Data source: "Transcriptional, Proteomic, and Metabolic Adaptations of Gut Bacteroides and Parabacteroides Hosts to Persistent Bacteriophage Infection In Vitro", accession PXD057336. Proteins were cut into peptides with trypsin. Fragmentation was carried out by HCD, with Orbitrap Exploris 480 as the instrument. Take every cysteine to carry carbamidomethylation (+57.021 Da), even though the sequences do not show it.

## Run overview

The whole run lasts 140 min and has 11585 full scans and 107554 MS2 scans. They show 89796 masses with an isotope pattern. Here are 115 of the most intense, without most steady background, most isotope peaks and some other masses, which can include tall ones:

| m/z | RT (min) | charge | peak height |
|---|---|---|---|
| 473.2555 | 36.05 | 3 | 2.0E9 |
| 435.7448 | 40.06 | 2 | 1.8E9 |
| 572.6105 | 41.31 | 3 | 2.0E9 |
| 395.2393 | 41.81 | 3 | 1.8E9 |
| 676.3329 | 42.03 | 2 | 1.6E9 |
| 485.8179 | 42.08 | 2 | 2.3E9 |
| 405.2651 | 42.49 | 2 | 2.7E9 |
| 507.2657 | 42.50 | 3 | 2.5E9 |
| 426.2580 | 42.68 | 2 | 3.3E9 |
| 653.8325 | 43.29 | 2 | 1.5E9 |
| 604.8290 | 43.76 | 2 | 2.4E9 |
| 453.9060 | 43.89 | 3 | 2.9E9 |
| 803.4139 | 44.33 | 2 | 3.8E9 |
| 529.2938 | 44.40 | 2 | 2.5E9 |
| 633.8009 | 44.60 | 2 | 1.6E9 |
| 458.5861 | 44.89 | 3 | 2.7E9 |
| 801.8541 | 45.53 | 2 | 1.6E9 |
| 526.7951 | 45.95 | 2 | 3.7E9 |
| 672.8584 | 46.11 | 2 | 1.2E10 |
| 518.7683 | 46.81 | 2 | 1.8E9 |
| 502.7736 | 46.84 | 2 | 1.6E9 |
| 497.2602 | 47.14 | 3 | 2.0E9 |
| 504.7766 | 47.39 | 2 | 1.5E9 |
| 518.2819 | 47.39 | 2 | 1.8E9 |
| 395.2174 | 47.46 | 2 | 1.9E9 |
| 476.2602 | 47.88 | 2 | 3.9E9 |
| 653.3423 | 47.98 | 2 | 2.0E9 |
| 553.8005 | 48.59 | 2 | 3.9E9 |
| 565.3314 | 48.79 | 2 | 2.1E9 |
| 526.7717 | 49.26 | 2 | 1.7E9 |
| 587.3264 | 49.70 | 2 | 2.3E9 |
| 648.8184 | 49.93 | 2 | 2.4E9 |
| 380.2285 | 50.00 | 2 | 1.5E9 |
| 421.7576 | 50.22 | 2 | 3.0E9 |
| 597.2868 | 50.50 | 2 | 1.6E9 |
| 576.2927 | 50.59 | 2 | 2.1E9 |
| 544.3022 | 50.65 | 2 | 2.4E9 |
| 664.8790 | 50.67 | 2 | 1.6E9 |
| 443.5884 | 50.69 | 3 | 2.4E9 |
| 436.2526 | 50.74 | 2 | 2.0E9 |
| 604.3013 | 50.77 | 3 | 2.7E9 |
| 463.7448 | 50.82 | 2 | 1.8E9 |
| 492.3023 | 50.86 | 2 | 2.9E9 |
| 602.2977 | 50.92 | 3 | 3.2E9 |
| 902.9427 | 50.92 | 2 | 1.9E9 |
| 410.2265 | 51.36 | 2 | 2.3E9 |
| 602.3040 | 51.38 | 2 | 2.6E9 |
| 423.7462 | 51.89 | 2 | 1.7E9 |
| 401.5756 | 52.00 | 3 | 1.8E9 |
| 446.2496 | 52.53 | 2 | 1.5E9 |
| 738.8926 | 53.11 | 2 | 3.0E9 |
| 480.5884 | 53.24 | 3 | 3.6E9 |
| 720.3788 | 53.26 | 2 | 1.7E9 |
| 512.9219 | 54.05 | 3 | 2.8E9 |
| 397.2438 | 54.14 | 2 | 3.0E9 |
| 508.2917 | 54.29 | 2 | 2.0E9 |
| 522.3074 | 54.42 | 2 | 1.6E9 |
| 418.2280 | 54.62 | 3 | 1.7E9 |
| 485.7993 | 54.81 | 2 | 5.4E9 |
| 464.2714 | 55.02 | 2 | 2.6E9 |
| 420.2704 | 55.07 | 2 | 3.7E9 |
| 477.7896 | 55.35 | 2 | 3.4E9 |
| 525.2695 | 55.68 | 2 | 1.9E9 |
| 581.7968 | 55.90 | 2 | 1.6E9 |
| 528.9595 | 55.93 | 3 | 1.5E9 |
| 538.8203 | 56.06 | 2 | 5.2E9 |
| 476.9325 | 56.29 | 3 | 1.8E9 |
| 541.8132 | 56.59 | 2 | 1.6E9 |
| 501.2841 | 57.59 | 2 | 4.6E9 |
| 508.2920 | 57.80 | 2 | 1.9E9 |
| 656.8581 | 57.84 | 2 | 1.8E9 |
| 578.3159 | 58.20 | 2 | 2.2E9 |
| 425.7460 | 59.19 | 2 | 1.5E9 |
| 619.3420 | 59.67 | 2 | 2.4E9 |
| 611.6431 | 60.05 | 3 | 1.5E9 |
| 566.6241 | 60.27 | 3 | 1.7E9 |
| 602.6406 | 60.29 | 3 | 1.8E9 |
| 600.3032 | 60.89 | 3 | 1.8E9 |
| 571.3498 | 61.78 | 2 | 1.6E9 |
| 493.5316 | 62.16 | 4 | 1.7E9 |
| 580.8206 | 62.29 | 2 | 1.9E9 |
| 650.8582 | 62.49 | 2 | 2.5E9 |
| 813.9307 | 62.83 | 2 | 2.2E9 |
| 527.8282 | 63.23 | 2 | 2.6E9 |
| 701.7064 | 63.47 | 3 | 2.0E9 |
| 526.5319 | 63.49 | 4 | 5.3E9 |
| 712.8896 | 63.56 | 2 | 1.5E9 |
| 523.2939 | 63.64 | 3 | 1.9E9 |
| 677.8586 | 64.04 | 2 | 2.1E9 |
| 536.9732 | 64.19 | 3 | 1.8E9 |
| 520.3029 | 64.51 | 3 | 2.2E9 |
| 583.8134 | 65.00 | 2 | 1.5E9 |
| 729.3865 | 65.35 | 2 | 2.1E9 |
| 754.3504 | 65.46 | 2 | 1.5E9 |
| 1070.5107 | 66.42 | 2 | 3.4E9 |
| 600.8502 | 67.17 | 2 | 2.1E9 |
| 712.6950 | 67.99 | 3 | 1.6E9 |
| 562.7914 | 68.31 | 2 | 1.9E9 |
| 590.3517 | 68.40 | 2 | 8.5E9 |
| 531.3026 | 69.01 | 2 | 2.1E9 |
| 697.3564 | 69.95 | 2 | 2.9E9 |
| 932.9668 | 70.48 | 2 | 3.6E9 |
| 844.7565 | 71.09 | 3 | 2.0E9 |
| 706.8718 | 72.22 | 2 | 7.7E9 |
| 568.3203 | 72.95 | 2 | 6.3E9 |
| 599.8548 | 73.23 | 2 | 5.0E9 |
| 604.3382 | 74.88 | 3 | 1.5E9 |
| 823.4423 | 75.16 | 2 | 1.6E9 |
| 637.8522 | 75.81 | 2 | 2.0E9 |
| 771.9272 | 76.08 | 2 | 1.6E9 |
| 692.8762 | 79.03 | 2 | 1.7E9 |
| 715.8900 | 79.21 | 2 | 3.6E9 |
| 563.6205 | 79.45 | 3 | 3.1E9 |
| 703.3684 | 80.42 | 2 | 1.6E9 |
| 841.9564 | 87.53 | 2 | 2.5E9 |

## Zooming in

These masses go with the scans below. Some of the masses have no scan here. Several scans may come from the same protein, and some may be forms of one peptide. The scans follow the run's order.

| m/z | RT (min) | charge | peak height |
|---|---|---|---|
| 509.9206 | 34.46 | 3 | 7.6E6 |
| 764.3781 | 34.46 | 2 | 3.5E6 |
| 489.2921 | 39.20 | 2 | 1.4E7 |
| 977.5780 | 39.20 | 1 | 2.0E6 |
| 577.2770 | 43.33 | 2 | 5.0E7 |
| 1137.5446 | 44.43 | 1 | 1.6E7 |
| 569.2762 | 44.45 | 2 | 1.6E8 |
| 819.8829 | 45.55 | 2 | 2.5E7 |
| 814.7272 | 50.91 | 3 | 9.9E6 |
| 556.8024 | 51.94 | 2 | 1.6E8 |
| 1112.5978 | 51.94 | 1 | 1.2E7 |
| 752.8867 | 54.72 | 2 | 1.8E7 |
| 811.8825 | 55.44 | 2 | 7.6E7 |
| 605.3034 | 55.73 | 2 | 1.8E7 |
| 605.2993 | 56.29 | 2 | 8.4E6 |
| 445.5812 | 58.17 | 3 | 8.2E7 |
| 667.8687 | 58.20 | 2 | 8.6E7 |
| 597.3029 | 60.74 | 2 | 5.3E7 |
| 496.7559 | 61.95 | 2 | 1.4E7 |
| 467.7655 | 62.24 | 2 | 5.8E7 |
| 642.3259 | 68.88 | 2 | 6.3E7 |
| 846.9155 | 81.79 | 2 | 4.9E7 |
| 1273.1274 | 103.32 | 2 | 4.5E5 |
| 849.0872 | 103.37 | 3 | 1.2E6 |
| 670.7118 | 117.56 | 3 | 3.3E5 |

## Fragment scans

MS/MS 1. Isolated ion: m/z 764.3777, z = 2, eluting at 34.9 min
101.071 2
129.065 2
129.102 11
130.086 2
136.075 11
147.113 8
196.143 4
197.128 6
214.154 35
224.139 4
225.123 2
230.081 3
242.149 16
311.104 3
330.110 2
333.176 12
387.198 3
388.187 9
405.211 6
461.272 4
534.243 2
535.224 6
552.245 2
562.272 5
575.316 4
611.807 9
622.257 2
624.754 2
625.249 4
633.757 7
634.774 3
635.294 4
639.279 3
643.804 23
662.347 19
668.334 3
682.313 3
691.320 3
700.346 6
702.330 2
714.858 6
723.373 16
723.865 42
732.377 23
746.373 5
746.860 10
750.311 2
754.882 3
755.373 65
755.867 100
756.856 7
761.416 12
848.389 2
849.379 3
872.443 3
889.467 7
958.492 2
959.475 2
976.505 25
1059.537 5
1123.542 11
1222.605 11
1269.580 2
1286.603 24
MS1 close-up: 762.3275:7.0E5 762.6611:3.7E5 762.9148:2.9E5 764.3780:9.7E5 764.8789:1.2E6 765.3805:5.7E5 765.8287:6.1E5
Candidate: QIYM(ox)SQVSNKGEK
Chance of being right: 99%
From: Insulinase family protein (DWZ32_15330, A0AB37MAM4, Bacteroides intestinalis)
Annotated peaks: a1 = 101.071, y1-H2O = 129.102, y1-NH3 = 130.086, imm(Y) = 136.075, y1 = 147.113, a2 = 214.154, b2-H2O = 224.139, b2-NH3 = 225.123, b2 = 242.149, internal YM(ox) = 311.104, y3 = 333.176, b3-H2O = 387.198, b3-NH3 = 388.187, b3 = 405.211, y4 = 461.272, b4-H2O = 534.243, b4-NH3 = 535.224, b4 = 552.245, y10 2+ = 562.272, y5 = 575.316, y11-CH4SO 2+ = 611.807, b5-NH3 = 622.257, y11-NH3 2+ = 635.294, b5 = 639.279, y11 2+ = 643.804, y6 = 662.347, b12-H2O 2+ = 682.313, b12 2+ = 691.320, y12 2+ = 700.346, p-CH4SO 2+ = 732.377, b6-NH3 = 750.311, p-H2O 2+ = 755.373, p-NH3 2+ = 755.867, y7 = 761.416, b7-H2O = 848.389, b7-NH3 = 849.379, y8-NH3 = 872.443, y8 = 889.467, y9-H2O = 958.492, y9-NH3 = 959.475, y9 = 976.505, y10-CH4SO = 1059.537, y10 = 1123.542, y11-CH4SO = 1222.605, y11-NH3 = 1269.580, y11 = 1286.603

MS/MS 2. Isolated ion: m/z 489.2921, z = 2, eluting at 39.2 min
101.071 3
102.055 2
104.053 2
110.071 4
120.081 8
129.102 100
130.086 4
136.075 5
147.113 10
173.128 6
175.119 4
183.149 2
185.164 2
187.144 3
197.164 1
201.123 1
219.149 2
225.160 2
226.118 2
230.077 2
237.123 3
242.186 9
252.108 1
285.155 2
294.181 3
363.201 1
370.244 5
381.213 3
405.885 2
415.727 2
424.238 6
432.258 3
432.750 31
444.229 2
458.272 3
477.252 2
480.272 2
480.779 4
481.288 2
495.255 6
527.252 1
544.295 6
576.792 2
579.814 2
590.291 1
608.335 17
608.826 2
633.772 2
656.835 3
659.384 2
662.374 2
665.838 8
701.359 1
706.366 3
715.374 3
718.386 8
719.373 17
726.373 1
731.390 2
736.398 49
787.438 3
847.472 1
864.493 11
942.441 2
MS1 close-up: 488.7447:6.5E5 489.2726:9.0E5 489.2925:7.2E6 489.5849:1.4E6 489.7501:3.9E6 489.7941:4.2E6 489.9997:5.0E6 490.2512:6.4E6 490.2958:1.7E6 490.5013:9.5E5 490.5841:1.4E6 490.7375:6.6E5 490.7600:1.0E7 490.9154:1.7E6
Candidate: IKQLNSFK
Chance of being right: 99%
From: Insulinase family protein (DWZ32_15330, A0AB37MAM4, Bacteroides intestinalis)
Annotated peaks: imm(Q) = 101.071, imm(F) = 120.081, y1-H2O = 129.102, y1-NH3 = 130.086, y1 = 147.113, b2-NH3 = 225.160, b2 = 242.186, y2 = 294.181, y3-H2O = 363.201, b3 = 370.244, y3 = 381.213, y7-NH3 2+ = 424.238, y7 2+ = 432.750, p-NH3 2+ = 480.779, y4 = 495.255, y5 = 608.335, y6-H2O = 718.386, y6-NH3 = 719.373, y6 = 736.398, y7-NH3 = 847.472, y7 = 864.493

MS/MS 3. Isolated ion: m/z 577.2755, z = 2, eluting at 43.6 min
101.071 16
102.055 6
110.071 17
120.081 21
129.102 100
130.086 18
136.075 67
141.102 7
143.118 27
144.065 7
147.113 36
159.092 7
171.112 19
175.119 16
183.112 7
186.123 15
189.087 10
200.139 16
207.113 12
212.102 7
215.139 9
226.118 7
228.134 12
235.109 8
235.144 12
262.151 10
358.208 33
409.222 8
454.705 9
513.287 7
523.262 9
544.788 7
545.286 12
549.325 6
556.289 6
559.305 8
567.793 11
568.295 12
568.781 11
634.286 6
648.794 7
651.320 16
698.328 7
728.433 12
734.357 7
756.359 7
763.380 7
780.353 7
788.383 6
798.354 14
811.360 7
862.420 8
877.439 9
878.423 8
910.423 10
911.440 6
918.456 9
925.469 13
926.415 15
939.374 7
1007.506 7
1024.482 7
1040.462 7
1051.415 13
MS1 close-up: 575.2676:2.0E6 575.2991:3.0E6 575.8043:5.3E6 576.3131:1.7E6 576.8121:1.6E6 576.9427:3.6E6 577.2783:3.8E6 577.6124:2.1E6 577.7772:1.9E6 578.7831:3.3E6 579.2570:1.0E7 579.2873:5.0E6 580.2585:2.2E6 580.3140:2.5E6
Candidate: LNQM(ox)QNFSR
Chance of being right: 99%
From: Insulinase family protein (DWZ32_15330, A0AB37MAM4, Bacteroides intestinalis)
Annotated peaks: imm(Q) = 101.071, imm(F) = 120.081, y1 = 175.119, a2 = 200.139, b2 = 228.134, y2 = 262.151, y3 = 409.222, y7-H2O 2+ = 454.705, y4 = 523.262, y5 = 651.320, y6-CH4SO = 734.357, y6 = 798.354, y7-CH4SO = 862.420, y7 = 926.415, y8 = 1040.462

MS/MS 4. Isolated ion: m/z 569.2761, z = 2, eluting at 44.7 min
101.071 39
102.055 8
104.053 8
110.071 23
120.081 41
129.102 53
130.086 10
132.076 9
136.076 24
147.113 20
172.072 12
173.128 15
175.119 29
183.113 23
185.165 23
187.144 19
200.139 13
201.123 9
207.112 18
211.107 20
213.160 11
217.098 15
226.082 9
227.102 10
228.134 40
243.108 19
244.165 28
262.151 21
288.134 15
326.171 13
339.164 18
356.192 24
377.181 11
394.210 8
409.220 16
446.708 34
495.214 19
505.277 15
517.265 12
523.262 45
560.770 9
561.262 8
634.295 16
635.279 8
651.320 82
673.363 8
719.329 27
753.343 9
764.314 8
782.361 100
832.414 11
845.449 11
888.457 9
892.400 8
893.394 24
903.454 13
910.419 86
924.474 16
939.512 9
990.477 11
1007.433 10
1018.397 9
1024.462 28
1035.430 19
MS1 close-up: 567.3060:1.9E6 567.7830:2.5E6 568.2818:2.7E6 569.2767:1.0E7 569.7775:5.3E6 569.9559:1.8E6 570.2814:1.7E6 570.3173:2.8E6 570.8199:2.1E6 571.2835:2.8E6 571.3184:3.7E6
Compared with scan 3, this peptide measures about 16.00 Da lighter. The peaks in common include that scan's b2, y1, y2, y3, y4 and y5. Moved by the same mass: that scan's y6 to 782.361, y7 to 910.419, y8 to 1024.462.
Candidate: LNQMQNFSR
Chance of being right: 99%
From: Insulinase family protein (DWZ32_15330, A0AB37MAM4, Bacteroides intestinalis)
Annotated peaks: imm(Q) = 101.071, imm(M) = 104.053, imm(F) = 120.081, y1 = 175.119, a2 = 200.139, b2-NH3 = 211.107, b2 = 228.134, internal NQ = 243.108, y2 = 262.151, b3-NH3 = 339.164, b3 = 356.192, y3 = 409.220, y7-H2O 2+ = 446.708, y4 = 523.262, y5-NH3 = 634.295, y5 = 651.320, y6 = 782.361, y7-H2O = 892.400, y7-NH3 = 893.394, y7 = 910.419, y8-NH3 = 1007.433, y8 = 1024.462

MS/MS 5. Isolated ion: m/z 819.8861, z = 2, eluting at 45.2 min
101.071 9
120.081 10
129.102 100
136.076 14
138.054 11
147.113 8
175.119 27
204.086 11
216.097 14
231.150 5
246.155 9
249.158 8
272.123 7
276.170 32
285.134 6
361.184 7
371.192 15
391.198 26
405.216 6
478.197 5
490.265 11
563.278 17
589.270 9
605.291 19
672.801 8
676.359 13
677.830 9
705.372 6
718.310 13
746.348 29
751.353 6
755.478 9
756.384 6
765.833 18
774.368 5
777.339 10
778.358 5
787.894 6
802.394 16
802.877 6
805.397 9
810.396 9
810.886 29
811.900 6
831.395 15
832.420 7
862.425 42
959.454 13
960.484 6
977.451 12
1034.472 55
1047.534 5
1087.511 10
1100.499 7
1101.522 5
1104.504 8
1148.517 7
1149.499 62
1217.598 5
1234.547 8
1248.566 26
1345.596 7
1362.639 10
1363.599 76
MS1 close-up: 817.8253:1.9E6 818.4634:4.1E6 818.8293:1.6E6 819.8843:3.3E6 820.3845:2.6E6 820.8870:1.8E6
Candidate: LYQM(ox)QQLENNDAR
Chance of being right: 90%
From: Insulinase family protein (DWZ32_15330, A0AB37MAM4, Bacteroides intestinalis)
Annotated peaks: imm(Q) = 101.071, imm(Y) = 136.076, y1 = 175.119, y2 = 246.155, a2 = 249.158, y3 = 361.184, b3 = 405.216, y5 = 589.270, y11-H2O 2+ = 672.801, y6 = 718.310, y7 = 831.395, y8 = 959.454, y9 = 1087.511, y10 = 1234.547
Another precursor seems to contribute: FKDVNGDGEITTADR (2+), giving b2 = 276.170, b3 = 391.198, b4 = 490.265, y5 = 563.278, y6 = 676.359, y8 = 862.425, y9 = 977.451, y10 = 1034.472, y11 = 1148.517

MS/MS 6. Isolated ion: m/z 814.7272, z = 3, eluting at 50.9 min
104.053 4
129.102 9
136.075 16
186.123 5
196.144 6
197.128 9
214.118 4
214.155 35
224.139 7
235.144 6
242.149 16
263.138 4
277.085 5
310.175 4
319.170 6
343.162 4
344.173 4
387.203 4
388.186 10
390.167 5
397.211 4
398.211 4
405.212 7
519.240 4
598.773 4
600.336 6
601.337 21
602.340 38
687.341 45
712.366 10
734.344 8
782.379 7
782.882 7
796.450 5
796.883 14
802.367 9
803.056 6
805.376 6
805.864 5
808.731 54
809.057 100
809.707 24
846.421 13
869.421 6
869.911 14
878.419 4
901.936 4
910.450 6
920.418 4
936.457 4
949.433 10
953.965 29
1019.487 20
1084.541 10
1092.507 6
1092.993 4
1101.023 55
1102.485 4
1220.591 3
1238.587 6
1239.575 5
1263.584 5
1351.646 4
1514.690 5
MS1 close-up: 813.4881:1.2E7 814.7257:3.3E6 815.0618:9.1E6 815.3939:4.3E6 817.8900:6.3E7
Against scan 1, this peptide measures about 914.42 Da heavier. Recurring here: that scan's b2 and b3. Shifted by that mass, divided by the ion's charge: that scan's y10 2+ to 1019.487 (y19 2+ here), y11 2+ to 1101.023 (y20 2+ here).
Candidate: QIYMSQVSNKGEKFDPAAESGR
Chance of being right: 99%
From: Insulinase family protein (DWZ32_15330, A0AB37MAM4, Bacteroides intestinalis)
Annotated peaks: imm(M) = 104.053, imm(Y) = 136.075, internal KG = 186.123, a2 = 214.155, b2-H2O = 224.139, b2 = 242.149, y3 = 319.170, y7 2+ = 344.173, b3-H2O = 387.203, b3-NH3 = 388.186, b3 = 405.212, y7 = 687.341, y20 3+ = 734.344, y15 2+ = 796.883, y8 = 802.367, p-H2O 3+ = 808.731, p-NH3 3+ = 809.057, y16 2+ = 846.421, b15-H2O 2+ = 869.421, b15-NH3 2+ = 869.911, b15 2+ = 878.419, y17-NH3 2+ = 901.936, y17 2+ = 910.450, b8-NH3 = 920.418, y9 = 949.433, y18 2+ = 953.965, y19 2+ = 1019.487, y20-NH3 2+ = 1092.507, y20 2+ = 1101.023, y12 = 1263.584

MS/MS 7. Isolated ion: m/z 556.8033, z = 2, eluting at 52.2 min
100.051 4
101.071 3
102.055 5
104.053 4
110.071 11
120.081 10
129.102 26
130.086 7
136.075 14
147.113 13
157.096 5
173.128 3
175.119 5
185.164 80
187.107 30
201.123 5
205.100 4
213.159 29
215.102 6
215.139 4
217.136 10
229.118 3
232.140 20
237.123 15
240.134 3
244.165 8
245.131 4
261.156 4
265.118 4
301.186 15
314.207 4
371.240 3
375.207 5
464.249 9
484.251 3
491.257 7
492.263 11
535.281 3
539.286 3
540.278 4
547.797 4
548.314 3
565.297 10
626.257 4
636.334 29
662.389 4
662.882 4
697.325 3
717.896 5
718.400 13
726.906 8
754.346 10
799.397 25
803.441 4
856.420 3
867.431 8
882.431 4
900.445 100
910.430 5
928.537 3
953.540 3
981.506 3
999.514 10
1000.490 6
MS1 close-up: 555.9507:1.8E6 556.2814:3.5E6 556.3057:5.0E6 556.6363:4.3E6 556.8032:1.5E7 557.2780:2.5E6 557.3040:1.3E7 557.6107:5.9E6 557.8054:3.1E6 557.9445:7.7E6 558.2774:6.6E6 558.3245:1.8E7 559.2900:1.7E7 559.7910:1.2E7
Candidate: LVTYATYGPK
Chance of being right: 99%
From: Insulinase family protein (DWZ32_15330, A0AB37MAM4, Bacteroides intestinalis)
Annotated peaks: y1-H2O = 129.102, y1-NH3 = 130.086, imm(Y) = 136.075, y1 = 147.113, internal VT-CO = 173.128, a2 = 185.164, internal VT = 201.123, b2 = 213.159, internal TY-CO = 237.123, y2 = 244.165, internal TY = 265.118, y3 = 301.186, b3 = 314.207, y4 = 464.249, y9-H2O 2+ = 491.257, p-H2O 2+ = 547.797, y5 = 565.297, y6 = 636.334, y7 = 799.397, y8-H2O = 882.431, y8 = 900.445, y9-H2O = 981.506, y9 = 999.514

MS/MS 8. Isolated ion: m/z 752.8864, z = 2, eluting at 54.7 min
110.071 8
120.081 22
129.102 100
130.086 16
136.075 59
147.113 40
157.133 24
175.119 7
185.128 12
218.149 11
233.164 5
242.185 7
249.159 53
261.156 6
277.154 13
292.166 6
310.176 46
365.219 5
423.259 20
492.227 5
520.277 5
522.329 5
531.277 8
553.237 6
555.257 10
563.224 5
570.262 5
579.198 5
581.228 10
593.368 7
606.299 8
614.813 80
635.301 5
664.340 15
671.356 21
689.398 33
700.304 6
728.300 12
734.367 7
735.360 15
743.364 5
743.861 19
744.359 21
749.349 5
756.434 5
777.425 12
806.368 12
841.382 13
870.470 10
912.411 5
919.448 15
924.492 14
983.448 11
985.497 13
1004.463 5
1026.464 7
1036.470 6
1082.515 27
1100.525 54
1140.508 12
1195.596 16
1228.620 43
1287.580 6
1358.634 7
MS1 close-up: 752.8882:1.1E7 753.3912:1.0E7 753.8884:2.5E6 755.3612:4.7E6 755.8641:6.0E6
Candidate: YLKDDNYAVIYK
Chance of being right: 99%
From: Insulinase family protein (DWZ32_15330, A0AB37MAM4, Bacteroides intestinalis)
Annotated peaks: y1-H2O = 129.102, y1-NH3 = 130.086, imm(Y) = 136.075, y1 = 147.113, internal LK = 242.185, a2 = 249.159, b2 = 277.154, y2-H2O = 292.166, y2 = 310.176, y3 = 423.259, b8 2+ = 492.227, b4 = 520.277, y4 = 522.329, y5 = 593.368, y10-NH3 2+ = 606.299, y10 2+ = 614.813, b5 = 635.301, y11 2+ = 671.356, b6 = 749.349, y6 = 756.434, y7 = 870.470, b7 = 912.411, b8 = 983.448, y8 = 985.497, b9 = 1082.515, y9 = 1100.525, b10 = 1195.596, y10 = 1228.620

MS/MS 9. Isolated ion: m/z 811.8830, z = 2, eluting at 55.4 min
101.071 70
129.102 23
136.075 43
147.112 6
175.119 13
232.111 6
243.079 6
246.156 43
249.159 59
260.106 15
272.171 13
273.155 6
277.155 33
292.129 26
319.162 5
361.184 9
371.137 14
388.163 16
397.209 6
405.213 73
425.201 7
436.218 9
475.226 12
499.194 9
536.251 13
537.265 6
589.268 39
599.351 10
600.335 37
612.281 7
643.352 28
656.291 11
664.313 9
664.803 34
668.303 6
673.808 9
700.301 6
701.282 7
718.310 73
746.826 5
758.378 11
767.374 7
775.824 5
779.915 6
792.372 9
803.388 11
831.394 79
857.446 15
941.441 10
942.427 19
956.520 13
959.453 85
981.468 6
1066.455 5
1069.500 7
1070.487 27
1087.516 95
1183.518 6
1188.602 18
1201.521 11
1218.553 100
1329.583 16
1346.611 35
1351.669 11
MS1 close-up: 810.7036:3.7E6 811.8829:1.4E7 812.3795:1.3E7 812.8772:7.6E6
Relative to scan 5, this peptide measures about 16.01 Da lighter. Recurring here: that scan's y1, y2, y3, y5, y6, y7, y8 and y9. Shifted by that mass: scan 5's y10 to 1218.553.
Candidate: LYQMQQLENNDAR
Chance of being right: 99%
From: Insulinase family protein (DWZ32_15330, A0AB37MAM4, Bacteroides intestinalis)
Annotated peaks: imm(Q) = 101.071, imm(Y) = 136.075, y1 = 175.119, internal QM-CO = 232.111, y2 = 246.156, a2 = 249.159, internal QM = 260.106, b2 = 277.155, internal YQ = 292.129, y3 = 361.184, internal QMQ = 388.163, b3 = 405.213, y4 = 475.226, b4 = 536.251, y5 = 589.268, b5 = 664.313, y11-H2O 2+ = 664.803, y11 2+ = 673.808, y6-H2O = 700.301, y6-NH3 = 701.282, y6 = 718.310, y12-NH3 2+ = 746.826, b6 = 792.372, y7 = 831.394, y8-H2O = 941.441, y8-NH3 = 942.427, y8 = 959.453, y9-H2O = 1069.500, y9-NH3 = 1070.487, y9 = 1087.516, y10-NH3 = 1201.521, y10 = 1218.553, y11-NH3 = 1329.583, y11 = 1346.611

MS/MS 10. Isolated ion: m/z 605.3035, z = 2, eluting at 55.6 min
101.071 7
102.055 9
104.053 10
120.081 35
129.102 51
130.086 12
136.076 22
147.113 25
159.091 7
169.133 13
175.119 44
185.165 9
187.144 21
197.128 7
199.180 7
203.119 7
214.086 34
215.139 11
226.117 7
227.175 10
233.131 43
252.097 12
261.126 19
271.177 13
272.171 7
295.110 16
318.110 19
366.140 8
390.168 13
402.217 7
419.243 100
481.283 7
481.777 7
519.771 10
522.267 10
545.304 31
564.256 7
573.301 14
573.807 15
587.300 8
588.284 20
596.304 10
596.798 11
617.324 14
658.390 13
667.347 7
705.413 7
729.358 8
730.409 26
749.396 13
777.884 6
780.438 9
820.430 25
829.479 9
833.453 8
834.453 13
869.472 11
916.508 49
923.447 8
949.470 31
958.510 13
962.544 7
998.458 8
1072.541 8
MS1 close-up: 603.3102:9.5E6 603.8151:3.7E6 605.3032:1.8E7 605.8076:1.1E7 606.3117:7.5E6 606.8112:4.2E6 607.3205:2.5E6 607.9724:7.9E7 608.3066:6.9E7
Candidate: M(ox)LEANINNFK
Chance of being right: 90%
From: Insulinase family protein (DWZ32_15330, A0AB37MAM4, Bacteroides intestinalis)
Annotated peaks: imm(E) = 102.055, imm(M) = 104.053, imm(F) = 120.081, y1-H2O = 129.102, y1-NH3 = 130.086, y1 = 147.113, b2-CH4SO = 197.128, a2 = 233.131, b2 = 261.126, b3 = 390.168, y4 = 522.267, p-CH4SO 2+ = 573.301, p-CH4SO 2+ isotope = 573.807, y6 = 749.396, y7 = 820.430, y8 = 949.470

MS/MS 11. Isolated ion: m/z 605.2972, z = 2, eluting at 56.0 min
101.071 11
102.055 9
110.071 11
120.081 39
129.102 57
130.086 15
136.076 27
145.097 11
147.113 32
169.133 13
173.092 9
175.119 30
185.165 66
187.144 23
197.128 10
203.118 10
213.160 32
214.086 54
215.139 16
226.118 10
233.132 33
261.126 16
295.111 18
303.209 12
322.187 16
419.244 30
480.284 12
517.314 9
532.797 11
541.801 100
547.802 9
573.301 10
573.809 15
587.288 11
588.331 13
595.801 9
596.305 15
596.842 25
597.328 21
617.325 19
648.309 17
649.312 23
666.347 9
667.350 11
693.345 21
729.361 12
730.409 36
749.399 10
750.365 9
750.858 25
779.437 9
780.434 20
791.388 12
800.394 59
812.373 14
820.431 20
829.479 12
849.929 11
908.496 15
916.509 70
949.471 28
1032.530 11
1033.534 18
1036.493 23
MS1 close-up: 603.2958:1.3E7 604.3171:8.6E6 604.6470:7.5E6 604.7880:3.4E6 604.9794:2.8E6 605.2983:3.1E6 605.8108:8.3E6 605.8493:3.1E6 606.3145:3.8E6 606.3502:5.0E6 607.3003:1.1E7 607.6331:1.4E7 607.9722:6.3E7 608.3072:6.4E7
Same precursor as scan 10 and at about the same time. The peaks in common include that scan's b2, y1, y6, y7 and y8.
Candidate: M(ox)LEANINNFK
Chance of being right: 90%
From: Insulinase family protein (DWZ32_15330, A0AB37MAM4, Bacteroides intestinalis)
Annotated peaks: imm(E) = 102.055, imm(F) = 120.081, y1-H2O = 129.102, y1-NH3 = 130.086, y1 = 147.113, b2-CH4SO = 197.128, a2 = 233.132, b2 = 261.126, p-CH4SO 2+ = 573.301, y6 = 749.399, y7 = 820.431, y8 = 949.471

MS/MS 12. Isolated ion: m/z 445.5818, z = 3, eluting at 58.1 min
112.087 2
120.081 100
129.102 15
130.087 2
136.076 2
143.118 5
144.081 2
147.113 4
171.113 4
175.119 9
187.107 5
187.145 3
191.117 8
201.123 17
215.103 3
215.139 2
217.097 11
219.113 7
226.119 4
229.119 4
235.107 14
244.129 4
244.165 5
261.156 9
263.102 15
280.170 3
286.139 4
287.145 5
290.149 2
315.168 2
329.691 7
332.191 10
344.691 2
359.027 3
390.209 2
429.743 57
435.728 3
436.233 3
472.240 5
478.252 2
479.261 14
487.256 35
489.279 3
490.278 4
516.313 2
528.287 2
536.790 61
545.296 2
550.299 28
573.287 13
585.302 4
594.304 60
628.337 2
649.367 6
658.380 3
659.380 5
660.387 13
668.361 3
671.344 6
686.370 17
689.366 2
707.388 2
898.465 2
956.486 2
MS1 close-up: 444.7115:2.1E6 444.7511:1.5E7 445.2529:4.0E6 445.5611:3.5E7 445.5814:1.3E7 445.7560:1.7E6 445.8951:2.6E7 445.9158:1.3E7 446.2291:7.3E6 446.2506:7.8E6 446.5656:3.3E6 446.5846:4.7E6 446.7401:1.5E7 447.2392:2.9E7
Candidate: LTKDDIVAFANK
Chance of being right: 99%
From: Insulinase family protein (DWZ32_15330, A0AB37MAM4, Bacteroides intestinalis)
Annotated peaks: imm(F) = 120.081, y1-H2O = 129.102, y1-NH3 = 130.087, y1 = 147.113, a2 = 187.145, b2 = 215.139, y2-NH3 = 244.129, y2 = 261.156, b5 2+ = 287.145, internal AFA = 290.149, y3-NH3 = 315.168, y3 = 332.191, internal KDDI = 472.240, y4 = 479.261, a5 = 545.296, y5 = 550.299, b5 = 573.287, y6 = 649.367, a6 = 658.380, b6-H2O = 668.361, b6 = 686.370

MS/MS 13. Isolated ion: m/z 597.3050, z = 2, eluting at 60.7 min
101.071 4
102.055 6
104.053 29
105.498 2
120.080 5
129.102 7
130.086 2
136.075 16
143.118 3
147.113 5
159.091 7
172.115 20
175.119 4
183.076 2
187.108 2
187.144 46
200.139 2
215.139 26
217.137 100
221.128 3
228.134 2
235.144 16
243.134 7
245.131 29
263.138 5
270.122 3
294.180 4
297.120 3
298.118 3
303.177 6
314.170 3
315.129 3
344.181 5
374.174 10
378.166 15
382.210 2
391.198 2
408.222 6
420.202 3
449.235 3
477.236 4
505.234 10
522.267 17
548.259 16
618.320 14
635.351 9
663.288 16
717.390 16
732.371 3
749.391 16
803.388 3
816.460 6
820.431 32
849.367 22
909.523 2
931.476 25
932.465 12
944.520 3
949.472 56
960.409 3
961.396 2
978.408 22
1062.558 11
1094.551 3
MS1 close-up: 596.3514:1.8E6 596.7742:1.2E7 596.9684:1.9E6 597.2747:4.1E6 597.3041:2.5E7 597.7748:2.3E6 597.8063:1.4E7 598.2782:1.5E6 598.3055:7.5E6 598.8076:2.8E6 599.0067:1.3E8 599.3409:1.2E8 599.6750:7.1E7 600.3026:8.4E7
Compared with scan 11, this peptide measures about 15.98 Da lighter. The peaks in common include that scan's y1, y6, y7 and y8.
Candidate: MLEANINNFK
Chance of being right: 99%
From: Insulinase family protein (DWZ32_15330, A0AB37MAM4, Bacteroides intestinalis)
Annotated peaks: imm(E) = 102.055, imm(M) = 104.053, imm(F) = 120.080, y1-H2O = 129.102, y1-NH3 = 130.086, y1 = 147.113, internal NI-CO = 200.139, internal LE-CO = 215.139, a2 = 217.137, internal NI = 228.134, internal LE = 243.134, b2 = 245.131, y2 = 294.180, internal EAN-H2O = 297.120, internal LEA = 314.170, internal EAN = 315.129, b3 = 374.174, y3-NH3 = 391.198, y3 = 408.222, y4 = 522.267, y5-NH3 = 618.320, y5 = 635.351, y6-NH3 = 732.371, y6 = 749.391, y7 = 820.431, y8 = 949.472, y9 = 1062.558
Another precursor seems to contribute: VYDVVISDGAR (2+), giving y1 = 175.119, b2 = 263.138, y3 = 303.177, b3 = 378.166, b4 = 477.236, y5 = 505.234, y7 = 717.390, y8 = 816.460, y10 = 1094.551

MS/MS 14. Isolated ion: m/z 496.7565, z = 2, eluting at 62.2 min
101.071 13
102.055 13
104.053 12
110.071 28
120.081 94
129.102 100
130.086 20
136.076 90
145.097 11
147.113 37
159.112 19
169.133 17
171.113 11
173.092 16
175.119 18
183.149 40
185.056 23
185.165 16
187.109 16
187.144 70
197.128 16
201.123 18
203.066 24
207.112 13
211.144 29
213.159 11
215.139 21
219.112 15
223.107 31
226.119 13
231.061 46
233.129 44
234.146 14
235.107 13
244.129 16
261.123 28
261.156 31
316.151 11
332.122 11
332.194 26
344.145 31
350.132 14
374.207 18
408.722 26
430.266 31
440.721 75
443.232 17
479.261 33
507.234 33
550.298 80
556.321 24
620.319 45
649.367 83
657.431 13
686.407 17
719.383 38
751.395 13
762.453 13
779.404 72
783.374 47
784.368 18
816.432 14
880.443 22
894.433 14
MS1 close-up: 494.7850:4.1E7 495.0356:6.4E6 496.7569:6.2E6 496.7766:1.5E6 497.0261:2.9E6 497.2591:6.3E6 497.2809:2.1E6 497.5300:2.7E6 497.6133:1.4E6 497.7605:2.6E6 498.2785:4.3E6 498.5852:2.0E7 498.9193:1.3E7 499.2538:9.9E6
Against scan 12, this peptide measures about 342.23 Da lighter. The peaks in common include that scan's y1, y2, y3, y4, y5 and y6. Moved by the same mass: scan 12's b5 to 231.061 (b2 here), b6 to 344.145 (b3 here).
Candidate: DDIVAFANK
Chance of being right: 99%
From: Insulinase family protein (DWZ32_15330, A0AB37MAM4, Bacteroides intestinalis)
Annotated peaks: imm(F) = 120.081, y1-H2O = 129.102, y1-NH3 = 130.086, y1 = 147.113, a2 = 203.066, b2 = 231.061, y2-NH3 = 244.129, y2 = 261.156, a3 = 316.151, y3 = 332.194, b3 = 344.145, y4 = 479.261, y5 = 550.298, y6 = 649.367, y7 = 762.453

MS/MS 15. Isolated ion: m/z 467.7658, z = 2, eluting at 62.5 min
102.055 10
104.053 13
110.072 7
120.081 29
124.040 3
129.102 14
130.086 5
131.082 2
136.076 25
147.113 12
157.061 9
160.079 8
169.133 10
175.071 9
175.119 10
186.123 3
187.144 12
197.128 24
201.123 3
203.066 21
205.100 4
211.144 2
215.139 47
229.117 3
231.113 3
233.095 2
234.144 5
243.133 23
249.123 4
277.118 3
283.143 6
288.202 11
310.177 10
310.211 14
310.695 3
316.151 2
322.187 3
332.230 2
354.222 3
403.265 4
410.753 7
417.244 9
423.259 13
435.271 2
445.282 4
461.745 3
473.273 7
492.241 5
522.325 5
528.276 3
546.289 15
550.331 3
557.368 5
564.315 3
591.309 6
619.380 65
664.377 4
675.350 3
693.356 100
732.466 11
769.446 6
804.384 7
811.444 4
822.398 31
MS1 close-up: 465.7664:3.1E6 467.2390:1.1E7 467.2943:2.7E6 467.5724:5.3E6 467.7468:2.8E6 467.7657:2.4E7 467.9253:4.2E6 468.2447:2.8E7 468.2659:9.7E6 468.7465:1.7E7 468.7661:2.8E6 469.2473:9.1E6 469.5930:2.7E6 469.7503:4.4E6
Candidate: SDIPVLYK
Chance of being right: 99%
From: Insulinase family protein (DWZ32_15330, A0AB37MAM4, Bacteroides intestinalis)
Annotated peaks: y1-H2O = 129.102, y1-NH3 = 130.086, imm(Y) = 136.076, y1 = 147.113, a2 = 175.071, b2 = 203.066, y2 = 310.177, internal IPV = 310.211, b3 = 316.151, y3 = 423.259, internal PVLY = 473.273, y4 = 522.325, y5 = 619.380, y6 = 732.466
Another precursor seems to contribute: MTIDQFNFAGKK (3+), giving b2 = 233.095, y3 = 332.230, y4 = 403.265, y5 = 550.331, y6 = 664.377, y7 = 811.444

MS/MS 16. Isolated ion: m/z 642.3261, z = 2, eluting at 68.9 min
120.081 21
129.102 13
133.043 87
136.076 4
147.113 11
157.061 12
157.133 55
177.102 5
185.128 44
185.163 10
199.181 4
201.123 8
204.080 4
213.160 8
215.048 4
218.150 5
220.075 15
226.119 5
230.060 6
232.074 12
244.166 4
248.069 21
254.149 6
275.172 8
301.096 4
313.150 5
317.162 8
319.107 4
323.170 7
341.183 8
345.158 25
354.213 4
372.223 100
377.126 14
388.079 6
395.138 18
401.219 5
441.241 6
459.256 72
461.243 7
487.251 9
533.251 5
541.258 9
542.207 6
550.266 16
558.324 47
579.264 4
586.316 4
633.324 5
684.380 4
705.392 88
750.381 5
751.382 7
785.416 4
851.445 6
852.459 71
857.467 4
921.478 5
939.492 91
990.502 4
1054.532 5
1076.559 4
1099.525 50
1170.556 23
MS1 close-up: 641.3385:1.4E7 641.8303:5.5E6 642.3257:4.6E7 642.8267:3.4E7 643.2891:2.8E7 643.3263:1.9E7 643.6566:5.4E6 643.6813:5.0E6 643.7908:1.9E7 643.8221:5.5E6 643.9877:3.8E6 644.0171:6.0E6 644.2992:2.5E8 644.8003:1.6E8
Candidate: LACSFFVSPGAK
Chance of being right: 99%
From: Insulinase family protein (DWZ32_15330, A0AB37MAM4, Bacteroides intestinalis)
Annotated peaks: imm(F) = 120.081, y1-H2O = 129.102, imm(C(cam)) = 133.043, y1 = 147.113, a2 = 157.133, b2 = 185.128, y2-NH3 = 201.123, internal AC-CO = 204.080, y2 = 218.150, internal CS-CO = 220.075, internal PGA = 226.119, internal CS-H2O = 230.060, internal AC = 232.074, internal CS = 248.069, y3 = 275.172, internal ACS-H2O = 301.096, internal SPGA = 313.150, a3 = 317.162, internal ACS = 319.107, internal VSPG = 341.183, b3 = 345.158, y4-H2O = 354.213, y4 = 372.223, internal CSF-H2O = 377.126, internal CSF = 395.138, y5-H2O = 441.241, y5 = 459.256, y9-H2O 2+ = 461.243, y10-H2O 2+ = 541.258, internal CSFF = 542.207, y10 2+ = 550.266, y6 = 558.324, b5 = 579.264, p-H2O 2+ = 633.324, y7 = 705.392, y8 = 852.459, y9-H2O = 921.478, y9 = 939.492, y10 = 1099.525, y11 = 1170.556

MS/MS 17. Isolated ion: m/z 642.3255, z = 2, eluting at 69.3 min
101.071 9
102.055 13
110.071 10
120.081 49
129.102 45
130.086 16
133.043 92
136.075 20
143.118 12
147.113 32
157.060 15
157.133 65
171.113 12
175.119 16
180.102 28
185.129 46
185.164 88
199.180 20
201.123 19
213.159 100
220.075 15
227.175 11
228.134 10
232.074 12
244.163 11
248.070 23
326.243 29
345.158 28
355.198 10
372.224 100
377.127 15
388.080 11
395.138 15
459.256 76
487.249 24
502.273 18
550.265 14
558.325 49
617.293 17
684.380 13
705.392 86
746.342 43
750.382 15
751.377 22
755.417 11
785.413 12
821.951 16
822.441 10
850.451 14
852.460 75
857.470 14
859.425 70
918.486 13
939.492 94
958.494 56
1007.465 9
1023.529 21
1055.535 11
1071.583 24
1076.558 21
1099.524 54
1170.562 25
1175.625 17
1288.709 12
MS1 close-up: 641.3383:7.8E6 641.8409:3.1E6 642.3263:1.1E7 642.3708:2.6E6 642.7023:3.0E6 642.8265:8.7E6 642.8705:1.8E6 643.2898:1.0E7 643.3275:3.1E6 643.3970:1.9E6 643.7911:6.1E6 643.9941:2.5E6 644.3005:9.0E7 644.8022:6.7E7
The same precursor as scan 16 and at about the same time. The peaks in common include that scan's y5, y6, y7, y8, y9, y10, y10 2+ and y11.
Candidate: LACSFFVSPGAK
Chance of being right: 99%
From: Insulinase family protein (DWZ32_15330, A0AB37MAM4, Bacteroides intestinalis)
Annotated peaks: imm(F) = 120.081, y1-H2O = 129.102, y1-NH3 = 130.086, imm(C(cam)) = 133.043, y1 = 147.113, a2 = 157.133, b2 = 185.129, y2-NH3 = 201.123, internal CS-CO = 220.075, internal AC = 232.074, internal CS = 248.070, b3 = 345.158, y4-NH3 = 355.198, y4 = 372.224, internal CSF-H2O = 377.127, internal CSF = 395.138, y5 = 459.256, y10 2+ = 550.265, y6 = 558.325, y7 = 705.392, y8 = 852.460, y9 = 939.492, y10 = 1099.524, y11 = 1170.562

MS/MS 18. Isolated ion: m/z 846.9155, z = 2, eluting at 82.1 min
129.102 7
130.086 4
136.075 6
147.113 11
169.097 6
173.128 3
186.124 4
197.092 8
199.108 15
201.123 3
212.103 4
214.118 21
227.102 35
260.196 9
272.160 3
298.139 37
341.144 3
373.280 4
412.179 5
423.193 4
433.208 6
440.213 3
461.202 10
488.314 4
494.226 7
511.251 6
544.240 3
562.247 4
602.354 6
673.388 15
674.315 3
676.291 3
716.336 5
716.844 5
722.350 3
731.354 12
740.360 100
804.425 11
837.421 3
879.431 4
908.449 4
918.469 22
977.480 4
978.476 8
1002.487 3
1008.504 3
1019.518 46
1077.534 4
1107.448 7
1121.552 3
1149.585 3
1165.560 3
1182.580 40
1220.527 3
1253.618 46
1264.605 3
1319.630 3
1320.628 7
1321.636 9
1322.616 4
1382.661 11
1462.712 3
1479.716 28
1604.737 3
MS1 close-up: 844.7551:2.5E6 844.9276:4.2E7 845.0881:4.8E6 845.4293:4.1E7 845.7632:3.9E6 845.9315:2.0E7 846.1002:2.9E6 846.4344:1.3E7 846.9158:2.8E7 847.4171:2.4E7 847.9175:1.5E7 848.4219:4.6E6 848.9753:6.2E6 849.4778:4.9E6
Candidate: VNPEAYTNMANDILK
Chance of being right: 99%
From: Insulinase family protein (DWZ32_15330, A0AB37MAM4, Bacteroides intestinalis)
Annotated peaks: y1-H2O = 129.102, y1-NH3 = 130.086, imm(Y) = 136.075, y1 = 147.113, a2 = 186.124, b2-NH3 = 197.092, internal PE-CO = 199.108, internal NP = 212.103, b2 = 214.118, internal PE = 227.102, y2 = 260.196, internal PEA = 298.139, internal NPE = 341.144, y3 = 373.280, internal NPEA = 412.179, b4 = 440.213, internal PEAY = 461.202, b5-NH3 = 494.226, b5 = 511.251, internal PEAYT = 562.247, y5 = 602.354, y6 = 673.388, b6 = 674.315, internal PEAYTN = 676.291, y13-H2O 2+ = 731.354, y13 2+ = 740.360, y7 = 804.425, y8 = 918.469, y9-NH3 = 1002.487, y9 = 1019.518, y10-NH3 = 1165.560, y10 = 1182.580, y11 = 1253.618, y12 = 1382.661, y13 = 1479.716

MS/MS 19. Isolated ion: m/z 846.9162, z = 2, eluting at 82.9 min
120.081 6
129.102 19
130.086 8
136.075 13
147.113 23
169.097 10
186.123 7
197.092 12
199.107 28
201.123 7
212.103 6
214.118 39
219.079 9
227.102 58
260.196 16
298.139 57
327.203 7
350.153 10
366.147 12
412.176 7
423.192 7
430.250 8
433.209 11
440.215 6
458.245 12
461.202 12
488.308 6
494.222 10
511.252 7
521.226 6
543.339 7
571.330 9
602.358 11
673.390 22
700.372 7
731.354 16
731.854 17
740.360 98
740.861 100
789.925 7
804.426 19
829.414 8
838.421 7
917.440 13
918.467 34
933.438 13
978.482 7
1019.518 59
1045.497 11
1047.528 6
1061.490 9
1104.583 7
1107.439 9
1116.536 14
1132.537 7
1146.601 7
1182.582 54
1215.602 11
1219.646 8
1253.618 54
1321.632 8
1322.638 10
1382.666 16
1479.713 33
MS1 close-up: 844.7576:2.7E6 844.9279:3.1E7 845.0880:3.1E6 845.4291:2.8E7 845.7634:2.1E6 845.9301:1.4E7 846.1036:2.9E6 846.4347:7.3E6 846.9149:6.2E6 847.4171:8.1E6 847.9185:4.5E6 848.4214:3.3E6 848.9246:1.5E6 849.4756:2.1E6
Same precursor as scan 18. Recurring here: that scan's y7, y8, y9, y10, y11, y12, y13 and y13 2+.
Candidate: VNPEAYTNMANDILK
Chance of being right: 99%
From: Insulinase family protein (DWZ32_15330, A0AB37MAM4, Bacteroides intestinalis)
Annotated peaks: y1-H2O = 129.102, y1-NH3 = 130.086, imm(Y) = 136.075, y1 = 147.113, a2 = 186.123, b2-NH3 = 197.092, internal PE-CO = 199.107, internal NP = 212.103, b2 = 214.118, internal PE = 227.102, y2 = 260.196, internal PEA = 298.139, b4 = 440.215, internal PEAY = 461.202, y4 = 488.308, b5-NH3 = 494.222, b5 = 511.252, y6 = 673.390, y13-H2O 2+ = 731.354, y13-NH3 2+ = 731.854, y13 2+ = 740.360, y13 2+ isotope = 740.861, y7 = 804.426, y8 = 918.467, y9 = 1019.518, y10 = 1182.582, y11 = 1253.618, y12 = 1382.666, y13 = 1479.713

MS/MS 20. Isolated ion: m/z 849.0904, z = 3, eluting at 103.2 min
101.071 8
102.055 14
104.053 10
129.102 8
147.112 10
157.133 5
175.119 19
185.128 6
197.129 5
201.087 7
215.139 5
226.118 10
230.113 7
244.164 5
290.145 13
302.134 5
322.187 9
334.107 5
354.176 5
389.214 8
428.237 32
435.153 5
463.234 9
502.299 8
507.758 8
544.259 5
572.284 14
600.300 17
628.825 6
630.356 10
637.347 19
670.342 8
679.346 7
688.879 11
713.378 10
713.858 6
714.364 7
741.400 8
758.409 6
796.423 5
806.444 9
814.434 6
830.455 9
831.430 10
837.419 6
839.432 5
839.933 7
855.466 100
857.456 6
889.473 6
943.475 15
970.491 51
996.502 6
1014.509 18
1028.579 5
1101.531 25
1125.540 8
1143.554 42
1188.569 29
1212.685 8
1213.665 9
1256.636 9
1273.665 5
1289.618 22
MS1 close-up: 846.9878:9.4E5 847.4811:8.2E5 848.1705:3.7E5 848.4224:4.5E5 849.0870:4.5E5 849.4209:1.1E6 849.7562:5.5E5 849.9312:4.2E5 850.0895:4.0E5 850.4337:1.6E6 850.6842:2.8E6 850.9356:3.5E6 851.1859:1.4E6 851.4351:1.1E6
Candidate: SPSTNILTEAELTSMDPQQLVDR
Chance of being right: 90%
Other candidates: PSSTNILTEAELTSMDPQQLVDR [5%]
From: Insulinase family protein (DWZ32_15330, A0AB37MAM4, Bacteroides intestinalis)
Annotated peaks for the first candidate: imm(Q) = 101.071, imm(E) = 102.055, imm(M) = 104.053, y1 = 175.119, internal LT-H2O = 197.129, internal EA = 201.087, internal LT = 215.139, internal PQ = 226.118, y2 = 290.145, internal TEA = 302.134, internal SMD = 334.107, internal PQQ = 354.176, y3 = 389.214, y7 2+ = 428.237, internal TSMD = 435.153, y4 = 502.299, b6 = 600.300, y5 = 630.356, b7 = 713.378, y6 = 758.409, b8-H2O = 796.423, b8 = 814.434, y7 = 855.466, b9 = 943.475, y8 = 970.491, b10-H2O = 996.502, b10 = 1014.509, y9 = 1101.531, b11-H2O = 1125.540, b11 = 1143.554, y10 = 1188.569, b12 = 1256.636, y11 = 1289.618

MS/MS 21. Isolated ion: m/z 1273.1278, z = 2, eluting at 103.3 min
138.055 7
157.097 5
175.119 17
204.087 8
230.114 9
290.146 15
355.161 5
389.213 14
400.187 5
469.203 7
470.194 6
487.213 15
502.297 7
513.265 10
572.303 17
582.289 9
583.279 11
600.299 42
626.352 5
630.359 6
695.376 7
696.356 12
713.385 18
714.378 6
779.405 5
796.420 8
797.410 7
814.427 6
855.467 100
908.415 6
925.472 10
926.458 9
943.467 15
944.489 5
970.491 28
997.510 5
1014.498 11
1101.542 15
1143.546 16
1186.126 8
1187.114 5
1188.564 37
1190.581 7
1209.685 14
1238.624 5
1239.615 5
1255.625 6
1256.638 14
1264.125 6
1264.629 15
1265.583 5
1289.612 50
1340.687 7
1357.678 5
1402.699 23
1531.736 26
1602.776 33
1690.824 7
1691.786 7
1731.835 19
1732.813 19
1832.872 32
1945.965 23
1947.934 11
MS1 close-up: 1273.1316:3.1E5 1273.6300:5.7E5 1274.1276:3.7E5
The same neutral mass as scan 20, at another charge and at about the same time. The peaks in common include scan 20's y3, y4, y5, y7, y8, y9, y10 and y11.
Candidate: SPSTNILTEAELTSMDPQQLVDR
Chance of being right: 99%
From: Insulinase family protein (DWZ32_15330, A0AB37MAM4, Bacteroides intestinalis)
Annotated peaks: a2 = 157.097, y1 = 175.119, y2 = 290.146, b4-H2O = 355.161, y3 = 389.213, b5-H2O = 469.203, b5-NH3 = 470.194, b5 = 487.213, y4 = 502.297, internal PSTNI = 513.265, a6 = 572.303, b6-H2O = 582.289, b6-NH3 = 583.279, b6 = 600.299, internal PSTNIL = 626.352, y5 = 630.359, b7-H2O = 695.376, b7-NH3 = 696.356, b7 = 713.385, b8-H2O = 796.420, b8-NH3 = 797.410, b8 = 814.427, y7 = 855.467, y16-NH3 2+ = 908.415, b9-H2O = 925.472, b9-NH3 = 926.458, b9 = 943.467, y8 = 970.491, b10 = 1014.498, y9 = 1101.542, b11 = 1143.546, y10 = 1188.564, b12-H2O = 1238.624, b12-NH3 = 1239.615, b12 = 1256.638, p-H2O 2+ = 1264.125, p-NH3 2+ = 1264.629, y11 = 1289.612, b13 = 1357.678, y12 = 1402.699, y13 = 1531.736, y14 = 1602.776, y15 = 1731.835, y16 = 1832.872, y17 = 1945.965

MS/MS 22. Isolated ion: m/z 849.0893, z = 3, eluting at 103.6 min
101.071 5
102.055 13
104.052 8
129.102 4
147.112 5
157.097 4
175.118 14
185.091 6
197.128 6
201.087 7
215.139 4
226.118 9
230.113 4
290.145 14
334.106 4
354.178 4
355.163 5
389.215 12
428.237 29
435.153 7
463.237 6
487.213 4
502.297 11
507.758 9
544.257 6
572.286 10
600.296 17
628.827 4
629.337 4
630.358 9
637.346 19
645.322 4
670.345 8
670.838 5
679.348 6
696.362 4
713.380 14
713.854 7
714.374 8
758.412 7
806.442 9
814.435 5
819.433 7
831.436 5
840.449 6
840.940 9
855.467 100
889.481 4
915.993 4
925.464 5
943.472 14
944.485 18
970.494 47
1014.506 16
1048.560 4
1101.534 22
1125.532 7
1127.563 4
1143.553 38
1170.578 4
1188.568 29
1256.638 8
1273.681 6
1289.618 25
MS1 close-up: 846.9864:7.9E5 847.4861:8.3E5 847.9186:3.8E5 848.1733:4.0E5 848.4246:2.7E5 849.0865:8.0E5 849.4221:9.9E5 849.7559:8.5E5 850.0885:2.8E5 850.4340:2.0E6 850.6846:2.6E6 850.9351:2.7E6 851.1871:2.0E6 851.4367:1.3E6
The same precursor as scan 20 and at about the same time. The peaks in common include scan 20's y5, y6, y7, y7 2+, y8, y9, y10 and y11.
Candidate: SPSTNILTEAELTSMDPQQLVDR
Chance of being right: 90%
Other candidates: PSSTNILTEAELTSMDPQQLVDR [5%]
From: Insulinase family protein (DWZ32_15330, A0AB37MAM4, Bacteroides intestinalis)
Annotated peaks for the first candidate: imm(Q) = 101.071, imm(E) = 102.055, imm(M) = 104.052, a2 = 157.097, y1 = 175.118, b2 = 185.091, internal LT-H2O = 197.128, internal EA = 201.087, internal LT = 215.139, internal PQ = 226.118, y2 = 290.145, internal SMD = 334.106, internal PQQ = 354.178, b4-H2O = 355.163, y3 = 389.215, y7 2+ = 428.237, internal TSMD = 435.153, b5 = 487.213, y4 = 502.297, b6 = 600.296, y5 = 630.358, b7-NH3 = 696.362, b7 = 713.380, y6 = 758.412, b8 = 814.435, y7 = 855.467, b9-H2O = 925.464, b9 = 943.472, y8 = 970.494, b10 = 1014.506, y9 = 1101.534, b11-H2O = 1125.532, b11 = 1143.553, y10 = 1188.568, b12 = 1256.638, y11 = 1289.618

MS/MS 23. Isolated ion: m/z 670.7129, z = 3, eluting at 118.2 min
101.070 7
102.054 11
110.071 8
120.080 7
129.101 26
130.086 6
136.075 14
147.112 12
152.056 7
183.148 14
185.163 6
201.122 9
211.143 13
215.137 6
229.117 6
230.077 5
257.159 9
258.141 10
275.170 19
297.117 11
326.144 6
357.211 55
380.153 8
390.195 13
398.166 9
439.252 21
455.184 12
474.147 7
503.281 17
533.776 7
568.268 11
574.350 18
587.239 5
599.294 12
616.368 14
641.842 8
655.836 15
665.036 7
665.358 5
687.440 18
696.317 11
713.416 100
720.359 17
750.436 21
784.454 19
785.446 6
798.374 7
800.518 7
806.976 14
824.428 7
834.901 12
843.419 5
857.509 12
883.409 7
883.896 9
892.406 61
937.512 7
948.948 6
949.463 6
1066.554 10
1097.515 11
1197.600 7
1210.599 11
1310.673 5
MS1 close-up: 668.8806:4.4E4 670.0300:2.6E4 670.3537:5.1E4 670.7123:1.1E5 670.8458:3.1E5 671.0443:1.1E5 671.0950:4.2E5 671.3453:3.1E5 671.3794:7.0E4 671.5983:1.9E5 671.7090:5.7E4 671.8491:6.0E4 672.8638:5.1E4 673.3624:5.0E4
Candidate: (pyro)-QGQTLDEVKDLLLGELKK
Chance of being right: 90%
From: Insulinase family protein (DWZ32_15330, A0AB37MAM4, Bacteroides intestinalis)
Annotated peaks: imm(Q) = 101.070, imm(E) = 102.054, y1-H2O = 129.101, y1-NH3 = 130.086, y1 = 147.112, b3 = 297.117, b4-H2O = 380.153, b4 = 398.166, y5 = 574.350, p-NH3 3+ = 665.036, y6 = 687.440, y13 2+ = 750.436, y7 = 800.518, y14 2+ = 806.976, y15 2+ = 857.509, b10 = 1097.515, b11 = 1210.599
Another precursor seems to contribute: TSHEIQKIEMLENDDLAPLIDQK (4+), giving y2 = 275.170, b3 = 326.144, y3 = 390.195, b4 = 455.184, y4 = 503.281, b5 = 568.268, y5 = 616.368, y6 = 713.416, y7 = 784.454, b7 = 824.428, b8 = 937.512, b9 = 1066.554, b11 = 1310.673

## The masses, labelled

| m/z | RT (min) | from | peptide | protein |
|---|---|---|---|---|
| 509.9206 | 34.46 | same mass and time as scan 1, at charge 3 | QIYM(ox)SQVSNKGEK | Insulinase family protein (A0AB37MAM4) |
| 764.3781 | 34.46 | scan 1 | QIYM(ox)SQVSNKGEK | Insulinase family protein (A0AB37MAM4) |
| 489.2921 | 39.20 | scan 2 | IKQLNSFK | Insulinase family protein (A0AB37MAM4) |
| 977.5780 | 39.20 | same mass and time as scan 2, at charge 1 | IKQLNSFK | Insulinase family protein (A0AB37MAM4) |
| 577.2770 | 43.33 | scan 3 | LNQM(ox)QNFSR | Insulinase family protein (A0AB37MAM4) |
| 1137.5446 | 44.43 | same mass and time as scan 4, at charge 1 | LNQMQNFSR | Insulinase family protein (A0AB37MAM4) |
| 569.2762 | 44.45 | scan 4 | LNQMQNFSR | Insulinase family protein (A0AB37MAM4) |
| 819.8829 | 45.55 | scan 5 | LYQM(ox)QQLENNDAR | Insulinase family protein (A0AB37MAM4) |
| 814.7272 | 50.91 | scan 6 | QIYMSQVSNKGEKFDPAAESGR | Insulinase family protein (A0AB37MAM4) |
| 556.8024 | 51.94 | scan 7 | LVTYATYGPK | Insulinase family protein (A0AB37MAM4) |
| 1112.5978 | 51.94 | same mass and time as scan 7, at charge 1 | LVTYATYGPK | Insulinase family protein (A0AB37MAM4) |
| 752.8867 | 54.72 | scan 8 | YLKDDNYAVIYK | Insulinase family protein (A0AB37MAM4) |
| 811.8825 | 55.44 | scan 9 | LYQMQQLENNDAR | Insulinase family protein (A0AB37MAM4) |
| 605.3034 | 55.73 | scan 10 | M(ox)LEANINNFK | Insulinase family protein (A0AB37MAM4) |
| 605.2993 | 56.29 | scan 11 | M(ox)LEANINNFK | Insulinase family protein (A0AB37MAM4) |
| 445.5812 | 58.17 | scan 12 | LTKDDIVAFANK | Insulinase family protein (A0AB37MAM4) |
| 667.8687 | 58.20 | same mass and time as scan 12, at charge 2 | LTKDDIVAFANK | Insulinase family protein (A0AB37MAM4) |
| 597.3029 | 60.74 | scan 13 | MLEANINNFK | Insulinase family protein (A0AB37MAM4) |
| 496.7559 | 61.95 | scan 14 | DDIVAFANK | Insulinase family protein (A0AB37MAM4) |
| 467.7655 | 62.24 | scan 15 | SDIPVLYK | Insulinase family protein (A0AB37MAM4) |
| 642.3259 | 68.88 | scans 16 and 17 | LACSFFVSPGAK | Insulinase family protein (A0AB37MAM4) |
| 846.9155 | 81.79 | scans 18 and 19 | VNPEAYTNMANDILK | Insulinase family protein (A0AB37MAM4) |
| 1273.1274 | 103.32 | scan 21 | SPSTNILTEAELTSMDPQQLVDR | Insulinase family protein (A0AB37MAM4) |
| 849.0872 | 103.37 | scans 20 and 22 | SPSTNILTEAELTSMDPQQLVDR | Insulinase family protein (A0AB37MAM4) |
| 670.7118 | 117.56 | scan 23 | (pyro)-QGQTLDEVKDLLLGELKK | Insulinase family protein (A0AB37MAM4) |

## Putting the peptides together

- Scans 1, 2, 3, 4, 5, 6, 7, 8, 9, 10, 11, 12, 13, 14, 15, 16, 17, 18, 19, 20, 21, 22 and 23: 15 peptides of Insulinase family protein (DWZ32_15330, A0AB37MAM4, Bacteroides intestinalis). These scans cover residues 393-410, 420-442, 469-492, 551-558, 609-620, 649-663, 670-719 and 775-796 of its 972 residues.